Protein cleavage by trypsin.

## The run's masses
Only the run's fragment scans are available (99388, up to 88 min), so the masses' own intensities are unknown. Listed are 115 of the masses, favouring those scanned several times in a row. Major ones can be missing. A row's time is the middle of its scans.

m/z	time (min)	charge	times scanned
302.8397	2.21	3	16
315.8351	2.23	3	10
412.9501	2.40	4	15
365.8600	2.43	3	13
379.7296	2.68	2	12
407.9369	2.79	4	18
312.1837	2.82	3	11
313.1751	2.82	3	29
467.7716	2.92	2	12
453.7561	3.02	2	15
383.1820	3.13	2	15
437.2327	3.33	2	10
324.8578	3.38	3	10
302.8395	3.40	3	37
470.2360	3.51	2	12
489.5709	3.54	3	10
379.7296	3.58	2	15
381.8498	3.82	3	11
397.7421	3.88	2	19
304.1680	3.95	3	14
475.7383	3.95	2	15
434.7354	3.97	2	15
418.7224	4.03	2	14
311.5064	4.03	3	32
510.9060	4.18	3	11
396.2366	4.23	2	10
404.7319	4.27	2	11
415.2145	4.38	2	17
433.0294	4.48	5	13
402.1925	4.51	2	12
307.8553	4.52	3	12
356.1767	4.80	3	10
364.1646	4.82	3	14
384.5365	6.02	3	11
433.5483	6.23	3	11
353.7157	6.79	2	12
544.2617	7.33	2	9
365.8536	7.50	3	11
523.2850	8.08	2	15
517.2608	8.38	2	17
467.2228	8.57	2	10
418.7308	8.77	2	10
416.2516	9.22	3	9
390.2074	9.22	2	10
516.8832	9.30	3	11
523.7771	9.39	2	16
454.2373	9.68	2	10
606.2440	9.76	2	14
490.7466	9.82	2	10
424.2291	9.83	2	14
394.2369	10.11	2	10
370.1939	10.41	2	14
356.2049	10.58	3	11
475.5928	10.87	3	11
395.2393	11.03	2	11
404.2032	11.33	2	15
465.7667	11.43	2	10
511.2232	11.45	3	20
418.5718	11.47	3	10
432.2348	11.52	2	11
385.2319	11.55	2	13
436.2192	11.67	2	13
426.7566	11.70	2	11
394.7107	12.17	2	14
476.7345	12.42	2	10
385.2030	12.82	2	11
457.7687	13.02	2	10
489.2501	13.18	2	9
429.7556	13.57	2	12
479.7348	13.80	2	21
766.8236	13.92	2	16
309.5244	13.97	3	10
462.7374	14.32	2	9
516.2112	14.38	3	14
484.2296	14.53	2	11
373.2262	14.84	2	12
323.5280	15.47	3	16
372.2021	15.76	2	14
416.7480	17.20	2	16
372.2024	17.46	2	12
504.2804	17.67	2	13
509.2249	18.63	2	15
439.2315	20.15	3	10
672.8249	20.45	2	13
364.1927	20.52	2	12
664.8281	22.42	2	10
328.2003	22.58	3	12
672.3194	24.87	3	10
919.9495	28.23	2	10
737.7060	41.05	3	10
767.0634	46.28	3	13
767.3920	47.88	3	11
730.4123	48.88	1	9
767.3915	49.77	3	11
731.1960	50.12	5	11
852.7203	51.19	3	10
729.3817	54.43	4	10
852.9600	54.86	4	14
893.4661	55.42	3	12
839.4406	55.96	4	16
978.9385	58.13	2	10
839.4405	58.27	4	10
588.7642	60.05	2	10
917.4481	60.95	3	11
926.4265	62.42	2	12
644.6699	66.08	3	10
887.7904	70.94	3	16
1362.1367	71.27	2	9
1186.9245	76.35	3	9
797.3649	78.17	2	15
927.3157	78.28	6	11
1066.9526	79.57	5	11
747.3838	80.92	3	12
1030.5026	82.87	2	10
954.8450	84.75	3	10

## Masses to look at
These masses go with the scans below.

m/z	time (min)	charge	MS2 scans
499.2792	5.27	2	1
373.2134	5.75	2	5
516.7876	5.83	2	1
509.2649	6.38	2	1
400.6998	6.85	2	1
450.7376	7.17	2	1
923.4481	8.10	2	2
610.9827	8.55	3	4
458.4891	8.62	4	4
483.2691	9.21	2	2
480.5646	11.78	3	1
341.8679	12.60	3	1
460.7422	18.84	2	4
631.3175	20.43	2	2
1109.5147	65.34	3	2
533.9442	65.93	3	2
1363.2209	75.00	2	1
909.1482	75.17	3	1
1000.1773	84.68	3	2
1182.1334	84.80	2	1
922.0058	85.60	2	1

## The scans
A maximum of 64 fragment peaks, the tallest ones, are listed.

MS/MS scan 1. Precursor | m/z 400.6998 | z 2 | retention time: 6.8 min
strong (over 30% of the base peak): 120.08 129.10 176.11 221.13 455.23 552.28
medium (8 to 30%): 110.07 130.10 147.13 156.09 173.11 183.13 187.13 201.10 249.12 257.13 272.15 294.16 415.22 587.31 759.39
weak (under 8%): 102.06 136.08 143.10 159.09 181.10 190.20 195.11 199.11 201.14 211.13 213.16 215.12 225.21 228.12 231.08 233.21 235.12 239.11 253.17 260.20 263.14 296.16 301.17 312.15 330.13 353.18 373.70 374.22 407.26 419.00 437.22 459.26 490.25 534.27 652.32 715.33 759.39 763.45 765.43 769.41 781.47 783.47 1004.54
Labelled peaks: nothing assigned
Suggested sequence: unidentified

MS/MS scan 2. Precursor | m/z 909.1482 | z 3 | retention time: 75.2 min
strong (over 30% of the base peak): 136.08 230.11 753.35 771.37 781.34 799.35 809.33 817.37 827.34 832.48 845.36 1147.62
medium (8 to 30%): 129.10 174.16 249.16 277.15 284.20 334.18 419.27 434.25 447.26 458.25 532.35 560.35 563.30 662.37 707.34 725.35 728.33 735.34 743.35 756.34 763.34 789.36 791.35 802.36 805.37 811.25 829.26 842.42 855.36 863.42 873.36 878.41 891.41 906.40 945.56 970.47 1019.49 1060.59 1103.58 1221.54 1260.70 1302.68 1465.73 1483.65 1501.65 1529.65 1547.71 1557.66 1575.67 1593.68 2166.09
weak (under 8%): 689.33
Labelled peaks: y5 = 563.30 | y6 +V = 662.37 | y8 +GL = 832.48 | y9 +L = 945.56 | y10 +D = 1060.59 | y11 +S = 1147.62 | y12 +I = 1260.70 | y23 = 2166.09 | b2 +LY = 277.15 | b4 +LG = 447.26 | b5 +L = 560.35 | b15 = 1302.68 | b16 +Y = 1465.73 | y1-H2O = 129.10 | a2 = 249.16 | a4 = 419.27 | a5 = 532.35 | int ATG = 230.11 | int LGL = 284.20 | int YLG = 334.18 | imm(Y) = 136.08
Suggested sequence: LYLGLPGSATGAGSGYISDLGLVESTVK
Est. probability: 90%

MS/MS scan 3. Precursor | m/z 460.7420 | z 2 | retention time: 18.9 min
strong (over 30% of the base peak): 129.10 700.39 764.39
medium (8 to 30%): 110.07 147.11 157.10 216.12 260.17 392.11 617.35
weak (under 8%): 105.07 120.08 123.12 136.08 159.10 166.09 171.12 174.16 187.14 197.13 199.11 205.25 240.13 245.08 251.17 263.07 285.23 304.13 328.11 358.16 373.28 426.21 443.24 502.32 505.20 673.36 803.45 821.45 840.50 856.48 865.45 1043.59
Labelled peaks: y1 +K = 147.11 | y3 +LL = 373.28 | y4 +E = 502.32 | y5 +D = 617.35 | y6 +M[+15.9949] = 764.39 | b2 +GV = 157.10 | b3 +M[+15.9949] = 304.13 | y6-CH4SO = 700.39 | b3-CH4SO = 240.13 | a2 = 129.10 | int DE = 245.08 | int M[+15.9949]D = 263.07 | int DEL = 358.16 | int M[+15.9949]DE = 392.11 | int M[+15.9949]DEL = 505.20
Suggested sequence: GVM[+15.9949]DELLK
Est. probability: 98%

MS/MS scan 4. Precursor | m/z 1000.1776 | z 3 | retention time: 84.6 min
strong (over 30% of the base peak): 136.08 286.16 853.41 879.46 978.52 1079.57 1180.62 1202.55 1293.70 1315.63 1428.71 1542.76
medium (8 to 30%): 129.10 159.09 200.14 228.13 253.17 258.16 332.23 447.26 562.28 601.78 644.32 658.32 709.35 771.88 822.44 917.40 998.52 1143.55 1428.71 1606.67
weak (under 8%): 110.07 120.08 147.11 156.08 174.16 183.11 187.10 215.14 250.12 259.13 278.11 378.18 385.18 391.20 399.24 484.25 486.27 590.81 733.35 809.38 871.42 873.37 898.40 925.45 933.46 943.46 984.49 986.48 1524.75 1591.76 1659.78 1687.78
Labelled peaks: y1 +K = 147.11 | y3 +GK = 332.23 | y4 +D = 447.26 | y5 +D = 562.28 | y6 +F = 709.35 | y7 +L = 822.44 | y8 +G = 879.46 | y9 +V = 978.52 | y10 +T = 1079.57 | y11 +T = 1180.62 | y11(2+) = 590.81 | y12 +L = 1293.70 | b2 +VW = 286.16 | b3 +L = 399.24 | b4 +S = 486.27 | b10 = 1202.55 | b10(2+) = 601.78 | b11 +I = 1315.63 | b11(2+) = 658.32 | b12 +L = 1428.71 | b13 +N = 1542.76 | b13(2+) = 771.88 | b14(2+) +Y = 853.41 | y1-H2O = 129.10 | y18-NH3(2+) = 998.52 | b13-H2O = 1524.75 | a2 = 258.16 | int LN-CO = 200.14 | int LT = 215.14 | int LN = 228.13 | int NY-CO = 250.12 | int NY = 278.11 | int LNY = 391.20 | imm(H) = 110.07 | imm(F) = 120.08 | imm(Y) = 136.08 | imm(W) = 159.09
Suggested sequence: VWLSFTHDTDILNYLTTVGLFDDGKK
Est. probability: 99%

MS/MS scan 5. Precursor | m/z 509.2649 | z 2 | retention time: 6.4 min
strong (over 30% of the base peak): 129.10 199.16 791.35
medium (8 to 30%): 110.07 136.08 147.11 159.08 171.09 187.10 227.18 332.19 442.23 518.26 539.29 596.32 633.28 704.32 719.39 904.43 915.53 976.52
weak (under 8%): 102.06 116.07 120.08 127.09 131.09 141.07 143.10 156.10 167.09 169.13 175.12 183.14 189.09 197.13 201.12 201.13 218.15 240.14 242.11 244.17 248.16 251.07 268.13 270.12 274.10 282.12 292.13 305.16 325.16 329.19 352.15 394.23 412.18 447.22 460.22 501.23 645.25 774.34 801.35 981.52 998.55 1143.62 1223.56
Labelled peaks: y2 +AK = 218.15 | y3 +N = 332.19 | y4 +D = 447.22 | y5 +A = 518.26 | y6 +D = 633.28 | y7 +A = 704.32 | y8 +S = 791.35 | y9 +L = 904.43 | b2 +LL = 227.18 | y1-H2O = 129.10 | y5-NH3 = 501.23 | y8-NH3 = 774.34 | int SAD = 274.10
Suggested sequence: LLSADADNAK
Est. probability: 99%

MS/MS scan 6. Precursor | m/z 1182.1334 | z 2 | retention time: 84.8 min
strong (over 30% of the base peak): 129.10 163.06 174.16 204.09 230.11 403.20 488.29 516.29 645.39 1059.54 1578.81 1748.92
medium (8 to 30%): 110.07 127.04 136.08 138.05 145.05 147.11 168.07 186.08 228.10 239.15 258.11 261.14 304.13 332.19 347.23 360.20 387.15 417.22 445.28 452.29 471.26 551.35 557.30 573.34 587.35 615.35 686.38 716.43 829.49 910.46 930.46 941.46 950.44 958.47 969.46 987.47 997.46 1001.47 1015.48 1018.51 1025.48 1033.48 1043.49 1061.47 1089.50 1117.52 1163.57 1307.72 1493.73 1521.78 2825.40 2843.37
Labelled peaks: y1 +K = 147.11 | y3 +AN = 332.19 | y4 +L = 445.28 | y6 +SI = 645.39 | y7 +A = 716.43 | y15 = 1521.78 | y16 +G = 1578.81 | y18 +GL = 1748.92 | b4 = 403.20 | b5 +L = 516.29 | b6 +V = 615.35 | b5-CH4SO = 452.29 | b6-CH4SO = 551.35 | a2 = 129.10 | a5 = 488.29 | int GVM[+15.9949] = 304.13 | int VM[+15.9949]L = 360.20 | int GVM[+15.9949]L = 417.22
Suggested sequence: VGVM[+15.9949]LVGLGGNN[+0.9840]GTTFLASILANK
Est. probability: 70%
Also possible: VGVM[+15.9949]LVGLGGN[+0.9840]NGTTFLASILANK 20%
The site of the modification is ambiguous.

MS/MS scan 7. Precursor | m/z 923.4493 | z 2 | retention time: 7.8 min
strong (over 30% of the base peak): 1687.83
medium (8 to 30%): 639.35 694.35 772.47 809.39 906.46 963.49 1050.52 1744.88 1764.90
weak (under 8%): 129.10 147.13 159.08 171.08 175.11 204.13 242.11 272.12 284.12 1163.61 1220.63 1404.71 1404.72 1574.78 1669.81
Labelled peaks: y2 +GK = 204.13 | y7 = 639.35 | y10 +PP[+15.9949]G = 906.46 | y11 +G = 963.49 | y12 +S = 1050.52 | y13 +I = 1163.61 | y14 +G = 1220.63 | y16 +PS = 1404.71 | y18 +P[+15.9949]G = 1574.78 | y19 +P[+15.9949] = 1687.83 | y20 +G = 1744.88 | b2 +TG = 159.08 | b3 +P[+15.9949] = 272.12 | y1-H2O = 129.10 | y16-NH3(2+) = 694.35 | y19-H2O = 1669.81 | int GP[+15.9949] = 171.08 | int GPS = 242.11 | int GP[+15.9949]P[+15.9949] = 284.12
Suggested sequence: TGP[+15.9949]P[+15.9949]GPSGISGPP[+15.9949]GPP[+15.9949]GPAGK
Est. probability: 60%

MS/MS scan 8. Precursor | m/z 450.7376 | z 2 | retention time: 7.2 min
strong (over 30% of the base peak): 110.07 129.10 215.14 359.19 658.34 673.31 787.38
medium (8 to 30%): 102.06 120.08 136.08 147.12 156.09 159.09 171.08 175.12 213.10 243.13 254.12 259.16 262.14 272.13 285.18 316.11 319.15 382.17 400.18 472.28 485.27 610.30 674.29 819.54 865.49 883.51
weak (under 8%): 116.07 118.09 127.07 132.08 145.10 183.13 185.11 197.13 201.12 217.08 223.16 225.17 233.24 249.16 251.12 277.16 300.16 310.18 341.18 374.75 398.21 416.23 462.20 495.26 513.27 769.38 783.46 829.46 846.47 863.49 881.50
Labelled peaks: y2 +DK = 262.14 | y3 +P = 359.19 | y4 +I = 472.28 | y6 +GE = 658.34 | y7 +E = 787.38 | b2 +LE = 243.13 | b3 +G = 300.16 | y1-H2O = 129.10 | y3-H2O = 341.18 | y7-H2O = 769.38 | a2 = 215.14 | int EGE = 316.11 | imm(E) = 102.06
Suggested sequence: LEGEIPDK
Est. probability: 99%

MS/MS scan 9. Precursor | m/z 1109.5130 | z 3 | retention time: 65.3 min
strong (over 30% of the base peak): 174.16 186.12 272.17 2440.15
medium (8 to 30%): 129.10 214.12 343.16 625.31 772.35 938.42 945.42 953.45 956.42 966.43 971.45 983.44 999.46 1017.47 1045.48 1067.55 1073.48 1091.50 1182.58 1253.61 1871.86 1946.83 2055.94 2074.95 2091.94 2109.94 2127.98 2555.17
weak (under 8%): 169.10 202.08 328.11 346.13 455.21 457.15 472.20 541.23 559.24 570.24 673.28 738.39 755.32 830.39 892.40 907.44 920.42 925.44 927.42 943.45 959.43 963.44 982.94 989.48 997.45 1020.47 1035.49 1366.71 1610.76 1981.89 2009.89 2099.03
Labelled peaks: y2 +PR = 272.17 | y5 +THD = 625.31 | y6 +L = 738.39 | y9 +ESL = 1067.55 | y10 +D = 1182.58 | y11 +A = 1253.61 | y12 +L = 1366.71 | y14 +DE = 1610.76 | y18 = 2099.03 | y21 +PDE = 2440.15 | y22 +D = 2555.17 | b2 +NV = 214.12 | b3 +E = 343.16 | b4 +E = 472.20 | b5 +S = 559.24 | b6 +N = 673.28 | b7 +V = 772.35 | b5-H2O = 541.23 | b7-NH3 = 755.32 | b9-H2O = 966.43 | b18-H2O = 2055.94 | a2 = 186.12 | int SN = 202.08 | int DPD = 328.11 | int EES = 346.13
Suggested sequence: NVEESNVDPDELLFDDELADESLLTHDPR
Est. probability: 99%

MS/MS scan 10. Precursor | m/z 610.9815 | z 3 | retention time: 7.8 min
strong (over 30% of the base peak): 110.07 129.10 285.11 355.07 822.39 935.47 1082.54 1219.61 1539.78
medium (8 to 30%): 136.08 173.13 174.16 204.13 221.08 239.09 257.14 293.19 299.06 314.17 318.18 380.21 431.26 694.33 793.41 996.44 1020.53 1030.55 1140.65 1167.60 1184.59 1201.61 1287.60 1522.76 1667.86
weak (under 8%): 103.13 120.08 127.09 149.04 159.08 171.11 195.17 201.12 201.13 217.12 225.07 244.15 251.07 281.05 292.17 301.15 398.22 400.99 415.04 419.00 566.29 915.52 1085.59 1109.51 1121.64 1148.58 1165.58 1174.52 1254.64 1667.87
Labelled peaks: y2 +GK = 204.13 | y3 +N = 318.18 | y4 +I = 431.26 | y9 = 915.52 | y10 +D = 1030.55 | y11 +H = 1167.60 | y12 +S = 1254.64 | y15 +GEV = 1539.78 | y16 +K = 1667.87 | b2 +YK = 292.17 | b11 = 1174.52 | b12 +L = 1287.60 | y1-H2O = 129.10 | y3-NH3 = 301.15 | y15-NH3 = 1522.76 | imm(H) = 110.07 | imm(Y) = 136.08
Suggested sequence: YKGEVSHDGSNLIINGK
Est. probability: 99%

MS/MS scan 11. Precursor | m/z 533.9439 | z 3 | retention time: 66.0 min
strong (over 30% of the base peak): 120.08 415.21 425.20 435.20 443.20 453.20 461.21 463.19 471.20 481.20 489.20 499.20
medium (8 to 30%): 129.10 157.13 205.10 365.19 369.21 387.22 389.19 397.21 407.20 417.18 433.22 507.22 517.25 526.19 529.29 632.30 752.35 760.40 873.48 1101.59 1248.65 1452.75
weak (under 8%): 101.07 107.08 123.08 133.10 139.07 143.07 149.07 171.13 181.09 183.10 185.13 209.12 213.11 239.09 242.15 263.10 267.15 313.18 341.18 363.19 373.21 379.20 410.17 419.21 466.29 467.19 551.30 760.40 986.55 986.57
Labelled peaks: y5 = 632.30 | y6 +K = 760.40 | y7 +L = 873.48 | y8 +I = 986.57 | y9 +D = 1101.59 | y9(2+) = 551.30 | y10 +F = 1248.65 | y12 +GF = 1452.75 | b2 +FG = 205.10 | imm(F) = 120.08
Suggested sequence: FGFFDILKDENVR
Est. probability: 99%

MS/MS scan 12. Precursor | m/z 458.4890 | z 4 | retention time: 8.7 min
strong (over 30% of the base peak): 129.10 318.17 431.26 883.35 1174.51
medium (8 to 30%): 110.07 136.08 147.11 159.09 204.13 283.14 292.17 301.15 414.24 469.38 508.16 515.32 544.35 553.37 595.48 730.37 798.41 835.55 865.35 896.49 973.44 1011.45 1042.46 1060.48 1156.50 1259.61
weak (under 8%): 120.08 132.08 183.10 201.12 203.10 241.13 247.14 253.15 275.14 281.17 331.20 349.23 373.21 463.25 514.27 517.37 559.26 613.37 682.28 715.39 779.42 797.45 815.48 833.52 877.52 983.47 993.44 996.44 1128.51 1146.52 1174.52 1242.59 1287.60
Same neutral mass as scan 10, at another charge. The peaks in common include that scan's b2, b11, b12, y2, y3 and y4.
Labelled peaks: y1 +K = 147.11 | y2 +G = 204.13 | y3 +N = 318.17 | y4 +I = 431.26 | y5 +I = 544.35 | b2 +YK = 292.17 | b9 = 973.44 | b10 +S = 1060.48 | b11 +N = 1174.51 | b12 +L = 1287.60 | y1-H2O = 129.10 | y3-NH3 = 301.15 | y4-NH3 = 414.24 | b2-NH3 = 275.14 | b10-H2O = 1042.46 | b11-H2O = 1156.50 | a11 = 1146.52 | a12 = 1259.61 | imm(H) = 110.07 | imm(Y) = 136.08
Suggested sequence: YKGEVSHDGSNLIINGK
Est. probability: 99%

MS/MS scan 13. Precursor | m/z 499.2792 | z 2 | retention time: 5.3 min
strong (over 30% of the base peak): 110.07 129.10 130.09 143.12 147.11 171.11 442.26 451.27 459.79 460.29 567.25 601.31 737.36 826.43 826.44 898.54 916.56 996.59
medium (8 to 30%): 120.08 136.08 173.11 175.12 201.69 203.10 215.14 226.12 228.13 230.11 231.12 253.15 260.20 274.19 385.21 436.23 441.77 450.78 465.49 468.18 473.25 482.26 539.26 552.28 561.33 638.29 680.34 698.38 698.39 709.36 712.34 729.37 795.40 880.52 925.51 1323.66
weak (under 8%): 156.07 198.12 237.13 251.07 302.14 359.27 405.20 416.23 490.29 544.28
Labelled peaks: y1 +K = 147.11 | y2 +I = 260.20 | y3 +V = 359.27 | y5 +SD = 561.33 | y6 +H = 698.38 | y7(2+) +A = 385.21 | y8 +G = 826.44 | y9 +V = 925.51 | b3 +AVG = 228.13 | b5 +AH = 436.23 | b7 +SD = 638.29 | b8 +V = 737.36 | y1-NH3 = 130.09 | a2 = 143.12 | a8 = 709.36 | int SDV = 302.14 | imm(H) = 110.07
Suggested sequence: AVGAHSDVIK at M+1
Est. probability: 99%

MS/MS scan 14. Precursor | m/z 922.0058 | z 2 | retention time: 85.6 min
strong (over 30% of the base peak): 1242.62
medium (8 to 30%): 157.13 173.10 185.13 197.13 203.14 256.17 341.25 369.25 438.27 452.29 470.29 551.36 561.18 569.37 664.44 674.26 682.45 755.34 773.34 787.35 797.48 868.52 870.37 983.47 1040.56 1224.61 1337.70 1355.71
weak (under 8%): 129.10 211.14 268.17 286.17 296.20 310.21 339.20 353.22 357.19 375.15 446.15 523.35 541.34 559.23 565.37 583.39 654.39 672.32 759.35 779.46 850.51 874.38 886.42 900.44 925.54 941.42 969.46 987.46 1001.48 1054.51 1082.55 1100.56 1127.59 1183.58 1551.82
Labelled peaks: y2 +LA = 203.14 | b3 +VGV = 256.17 | b4 +L = 369.25 | b5 +T = 470.29 | b6 +V = 569.37 | b7 +L = 682.45 | b8 +D = 797.48 | b9 +A = 868.52 | b10 +G = 925.54 | b11 +D = 1040.56 | b12 +S = 1127.59 | b13 +D = 1242.62 | b14 +I = 1355.71 | y6-H2O = 583.39 | b5-H2O = 452.29 | b6-H2O = 551.36 | b7-H2O = 664.44 | b8-H2O = 779.46 | b9-H2O = 850.51 | b13-H2O = 1224.61 | b14-H2O = 1337.70 | b16-H2O = 1551.82
Suggested sequence: VGVLTVLDAGDSDILTALA
Est. probability: 95%

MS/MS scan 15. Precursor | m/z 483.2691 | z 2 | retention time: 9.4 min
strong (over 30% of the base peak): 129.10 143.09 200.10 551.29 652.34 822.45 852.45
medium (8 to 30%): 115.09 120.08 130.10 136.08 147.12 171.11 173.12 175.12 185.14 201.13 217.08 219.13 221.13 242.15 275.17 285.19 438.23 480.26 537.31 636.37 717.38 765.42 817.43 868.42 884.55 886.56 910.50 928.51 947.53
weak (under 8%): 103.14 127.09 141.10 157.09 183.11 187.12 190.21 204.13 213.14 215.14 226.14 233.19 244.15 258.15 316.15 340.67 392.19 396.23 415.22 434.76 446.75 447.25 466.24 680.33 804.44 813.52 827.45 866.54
Labelled peaks: y3 +GAK = 275.17 | y4 +Y = 438.23 | y5 +V = 537.31 | y6 +V = 636.37 | y7 +E = 765.42 | y8 +S = 852.45 | y3-NH3 = 258.15 | b2-H2O = 183.11 | imm(Y) = 136.08
Suggested sequence: ISEVVYGAK
Est. probability: 98%

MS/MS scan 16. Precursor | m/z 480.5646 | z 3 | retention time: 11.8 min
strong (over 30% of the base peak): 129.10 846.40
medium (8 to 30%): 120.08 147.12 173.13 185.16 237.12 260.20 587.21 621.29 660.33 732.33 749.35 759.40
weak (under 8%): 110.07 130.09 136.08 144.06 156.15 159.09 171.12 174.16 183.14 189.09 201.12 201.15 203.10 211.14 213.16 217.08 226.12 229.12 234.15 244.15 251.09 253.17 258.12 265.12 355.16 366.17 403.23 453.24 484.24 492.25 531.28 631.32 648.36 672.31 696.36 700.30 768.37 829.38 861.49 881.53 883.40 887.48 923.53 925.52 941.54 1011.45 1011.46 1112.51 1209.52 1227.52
Labelled peaks: y2 +SK = 234.15 | y4 +SY = 484.24 | y6 +HF = 768.37 | y7 +D = 883.40 | y9 +GA = 1011.45 | y10 +T = 1112.51 | y11 +D = 1227.52 | b2 +VI = 213.16 | y1-H2O = 129.10 | y1-NH3 = 130.09 | y11-H2O = 1209.52 | a2 = 185.16 | imm(H) = 110.07 | imm(F) = 120.08 | imm(Y) = 136.08
Suggested sequence: VIDTGADHFSYSK
Est. probability: 99%

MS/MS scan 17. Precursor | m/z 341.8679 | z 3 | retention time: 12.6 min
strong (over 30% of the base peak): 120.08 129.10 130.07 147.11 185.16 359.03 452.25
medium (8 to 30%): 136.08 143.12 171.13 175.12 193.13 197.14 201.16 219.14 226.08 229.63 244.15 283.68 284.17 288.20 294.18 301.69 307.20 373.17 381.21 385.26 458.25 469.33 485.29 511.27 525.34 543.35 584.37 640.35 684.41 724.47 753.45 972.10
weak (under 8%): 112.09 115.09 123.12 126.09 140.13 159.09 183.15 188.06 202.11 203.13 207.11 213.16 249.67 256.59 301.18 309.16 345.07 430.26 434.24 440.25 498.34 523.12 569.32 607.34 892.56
Labelled peaks: y1 +K = 147.11 | y2 +F = 294.18 | y3 +S = 381.21 | y4 +A = 452.25 | b4 = 458.25 | b4(2+) = 229.63 | y1-H2O = 129.10 | y4-H2O = 434.24 | b4-H2O = 440.25 | a4 = 430.26 | imm(F) = 120.08
Suggested sequence: LKDTIASFK at M+1
Est. probability: 99%

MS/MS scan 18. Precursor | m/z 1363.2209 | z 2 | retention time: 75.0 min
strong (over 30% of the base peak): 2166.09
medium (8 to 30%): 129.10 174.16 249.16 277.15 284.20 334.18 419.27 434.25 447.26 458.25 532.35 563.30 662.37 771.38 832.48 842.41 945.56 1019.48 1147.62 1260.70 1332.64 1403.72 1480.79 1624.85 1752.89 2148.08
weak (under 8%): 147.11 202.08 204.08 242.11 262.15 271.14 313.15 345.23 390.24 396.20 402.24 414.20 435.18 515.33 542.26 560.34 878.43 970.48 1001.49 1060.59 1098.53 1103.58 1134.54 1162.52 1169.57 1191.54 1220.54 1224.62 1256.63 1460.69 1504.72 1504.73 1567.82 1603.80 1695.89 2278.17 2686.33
The same neutral mass as scan 2, in a different charge state and at about the same time. Recurring here: scan 2's y5, y6, y8, y9, y10, y11, y12 and y23.
Labelled peaks: y1 +K = 147.11 | y5 = 563.30 | y6 +V = 662.37 | y8 +GL = 832.48 | y9 +L = 945.56 | y10 +D = 1060.59 | y11 +S = 1147.62 | y12 +I = 1260.70 | y14 +GY = 1480.79 | y15 +S = 1567.82 | y16 +G = 1624.85 | y17 +A = 1695.89 | y18 +G = 1752.89 | y23 = 2166.09 | b2 +LY = 277.15 | b3 +L = 390.24 | b4 +G = 447.26 | b5 +L = 560.34 | y1-H2O = 129.10 | y23-H2O = 2148.08 | a2 = 249.16 | a4 = 419.27 | a5 = 532.35 | int GSG = 202.08 | int PGS = 242.11 | int LGL = 284.20 | int PGSA = 313.15 | int YLG = 334.18 | int PGSAT = 414.20
Suggested sequence: LYLGLPGSATGAGSGYISDLGLVESTVK
Est. probability: 99%

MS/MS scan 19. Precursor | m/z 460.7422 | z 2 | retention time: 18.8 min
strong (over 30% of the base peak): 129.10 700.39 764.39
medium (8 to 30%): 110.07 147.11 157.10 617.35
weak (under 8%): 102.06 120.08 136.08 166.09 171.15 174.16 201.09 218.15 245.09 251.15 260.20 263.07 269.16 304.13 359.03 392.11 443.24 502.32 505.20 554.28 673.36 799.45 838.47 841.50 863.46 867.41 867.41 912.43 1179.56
Same precursor as scan 3 and at about the same time. The peaks in common include that scan's b2, b3, y1, y4, y5 and y6.
Labelled peaks: y1 +K = 147.11 | y2 +L = 260.20 | y4 +EL = 502.32 | y5 +D = 617.35 | y6 +M[+15.9949] = 764.39 | y7 +V = 863.46 | b2 +GV = 157.10 | b3 +M[+15.9949] = 304.13 | y6-CH4SO = 700.39 | y7-CH4SO = 799.45 | a2 = 129.10 | int M[+15.9949]D = 263.07 | int M[+15.9949]DE = 392.11 | int M[+15.9949]DEL = 505.20 | imm(E) = 102.06
Suggested sequence: GVM[+15.9949]DELLK
Est. probability: 99%

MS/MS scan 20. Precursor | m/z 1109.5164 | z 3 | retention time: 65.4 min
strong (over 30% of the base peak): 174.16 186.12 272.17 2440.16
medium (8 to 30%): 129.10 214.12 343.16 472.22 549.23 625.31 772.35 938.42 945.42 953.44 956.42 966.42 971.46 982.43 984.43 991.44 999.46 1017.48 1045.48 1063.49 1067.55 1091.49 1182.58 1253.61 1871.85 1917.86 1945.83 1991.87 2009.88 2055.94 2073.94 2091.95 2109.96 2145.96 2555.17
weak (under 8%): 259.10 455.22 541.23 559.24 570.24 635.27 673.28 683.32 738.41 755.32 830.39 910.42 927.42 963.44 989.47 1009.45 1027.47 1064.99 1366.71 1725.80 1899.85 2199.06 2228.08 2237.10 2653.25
Same precursor as scan 9 and at about the same time. Shared peaks include scan 9's y2, y5, y9, y10, y11, y12, y21 and y22.
Labelled peaks: y2 +PR = 272.17 | y5 +THD = 625.31 | y9 = 1067.55 | y10 +D = 1182.58 | y11 +A = 1253.61 | y12 +L = 1366.71 | y15 +DDE = 1725.80 | y19 = 2228.08 | y21 +PD = 2440.16 | y22 +D = 2555.17 | b2 +NV = 214.12 | b3 +E = 343.16 | b5 +ES = 559.24 | b6 +N = 673.28 | b7 +V = 772.35 | b9 +DP = 984.43 | b5-H2O = 541.23 | b7-NH3 = 755.32 | b9-H2O = 966.42 | a2 = 186.12 | int PDEL = 455.22
Suggested sequence: NVEESNVDPDELLFDDELADESLLTHDPR
Est. probability: 99%

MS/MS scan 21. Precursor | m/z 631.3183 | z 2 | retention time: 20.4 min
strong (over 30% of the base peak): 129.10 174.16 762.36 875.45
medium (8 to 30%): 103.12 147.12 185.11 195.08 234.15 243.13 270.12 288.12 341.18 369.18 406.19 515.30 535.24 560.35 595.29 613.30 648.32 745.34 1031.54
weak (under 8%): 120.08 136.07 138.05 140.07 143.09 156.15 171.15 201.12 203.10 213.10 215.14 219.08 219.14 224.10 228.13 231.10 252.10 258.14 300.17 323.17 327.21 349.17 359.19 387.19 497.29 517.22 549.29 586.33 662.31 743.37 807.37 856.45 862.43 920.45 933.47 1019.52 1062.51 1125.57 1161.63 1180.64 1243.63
Labelled peaks: y2 +SK = 234.15 | y3 +D = 349.17 | y4 +G = 406.19 | y5 +E = 535.24 | y6 +L = 648.32 | y7 +N = 762.36 | y8 +I = 875.45 | y10 +GV = 1031.54 | b2 +ET = 231.10 | b3 +G = 288.12 | b4 +V = 387.19 | b8 = 856.45 | y1-H2O = 129.10 | y7-NH3 = 745.34 | b4-H2O = 369.18 | a2 = 203.10 | a4 = 359.19 | int TGV = 258.14
Suggested sequence: ETGVINLEGDSK
Est. probability: 99%

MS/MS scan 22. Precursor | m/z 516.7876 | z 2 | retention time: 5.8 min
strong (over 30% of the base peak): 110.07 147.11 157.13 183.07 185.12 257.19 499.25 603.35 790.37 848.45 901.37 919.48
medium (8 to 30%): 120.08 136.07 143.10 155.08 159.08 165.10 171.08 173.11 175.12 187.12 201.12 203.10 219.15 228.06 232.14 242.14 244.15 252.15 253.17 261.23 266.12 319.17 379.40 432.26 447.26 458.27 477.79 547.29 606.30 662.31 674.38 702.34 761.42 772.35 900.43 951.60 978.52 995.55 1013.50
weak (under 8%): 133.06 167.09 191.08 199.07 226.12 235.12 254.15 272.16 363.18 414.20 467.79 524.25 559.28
Labelled peaks: y1 +K = 147.11 | y4 +SNV = 447.26 | y6 +GV = 603.35 | y7 +A = 674.38 | y8 +S = 761.42 | y9 +S = 848.45 | y10 +A = 919.48 | b3 +IAS = 272.16 | b3-H2O = 254.15
Suggested sequence: IASSAGVSNVK
Est. probability: 99%

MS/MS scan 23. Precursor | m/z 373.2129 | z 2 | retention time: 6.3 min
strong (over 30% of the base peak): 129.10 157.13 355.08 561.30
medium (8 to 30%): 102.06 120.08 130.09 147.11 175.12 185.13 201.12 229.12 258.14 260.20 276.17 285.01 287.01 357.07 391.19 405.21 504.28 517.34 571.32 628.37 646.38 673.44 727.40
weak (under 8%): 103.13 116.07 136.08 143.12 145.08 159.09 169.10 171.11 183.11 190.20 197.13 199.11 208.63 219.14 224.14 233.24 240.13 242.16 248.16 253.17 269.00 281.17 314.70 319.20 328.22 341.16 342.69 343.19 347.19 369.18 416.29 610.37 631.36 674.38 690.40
Labelled peaks: y1 +R = 175.12 | y2 +T = 276.17 | y3 +E = 405.21 | y4 +V = 504.28 | y5 +G = 561.30 | y6 +L = 674.38 | b2 +AL = 185.13 | b3-H2O = 224.14 | a2 = 157.13
Suggested sequence: ALGVETR
Est. probability: 99%

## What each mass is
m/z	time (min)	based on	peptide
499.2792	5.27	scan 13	AVGAHSDVIK at M+1
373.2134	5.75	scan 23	ALGVETR
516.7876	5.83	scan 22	IASSAGVSNVK
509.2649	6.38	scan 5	LLSADADNAK
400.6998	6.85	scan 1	unknown
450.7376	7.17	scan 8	LEGEIPDK
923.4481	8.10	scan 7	TGP[+15.9949]P[+15.9949]GPSGISGPP[+15.9949]GPP[+15.9949]GPAGK (uncertain)
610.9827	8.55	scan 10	YKGEVSHDGSNLIINGK
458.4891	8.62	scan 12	YKGEVSHDGSNLIINGK
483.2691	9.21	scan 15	ISEVVYGAK
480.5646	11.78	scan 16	VIDTGADHFSYSK
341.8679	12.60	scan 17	LKDTIASFK at M+1
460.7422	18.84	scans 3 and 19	GVM[+15.9949]DELLK
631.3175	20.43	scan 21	ETGVINLEGDSK
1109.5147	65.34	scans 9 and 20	NVEESNVDPDELLFDDELADESLLTHDPR
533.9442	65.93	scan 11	FGFFDILKDENVR
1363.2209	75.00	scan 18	LYLGLPGSATGAGSGYISDLGLVESTVK
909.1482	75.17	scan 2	LYLGLPGSATGAGSGYISDLGLVESTVK
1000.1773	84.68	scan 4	VWLSFTHDTDILNYLTTVGLFDDGKK
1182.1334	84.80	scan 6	VGVM[+15.9949]LVGLGGNN[+0.9840]GTTFLASILANK (site uncertain)
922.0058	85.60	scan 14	VGVLTVLDAGDSDILTALA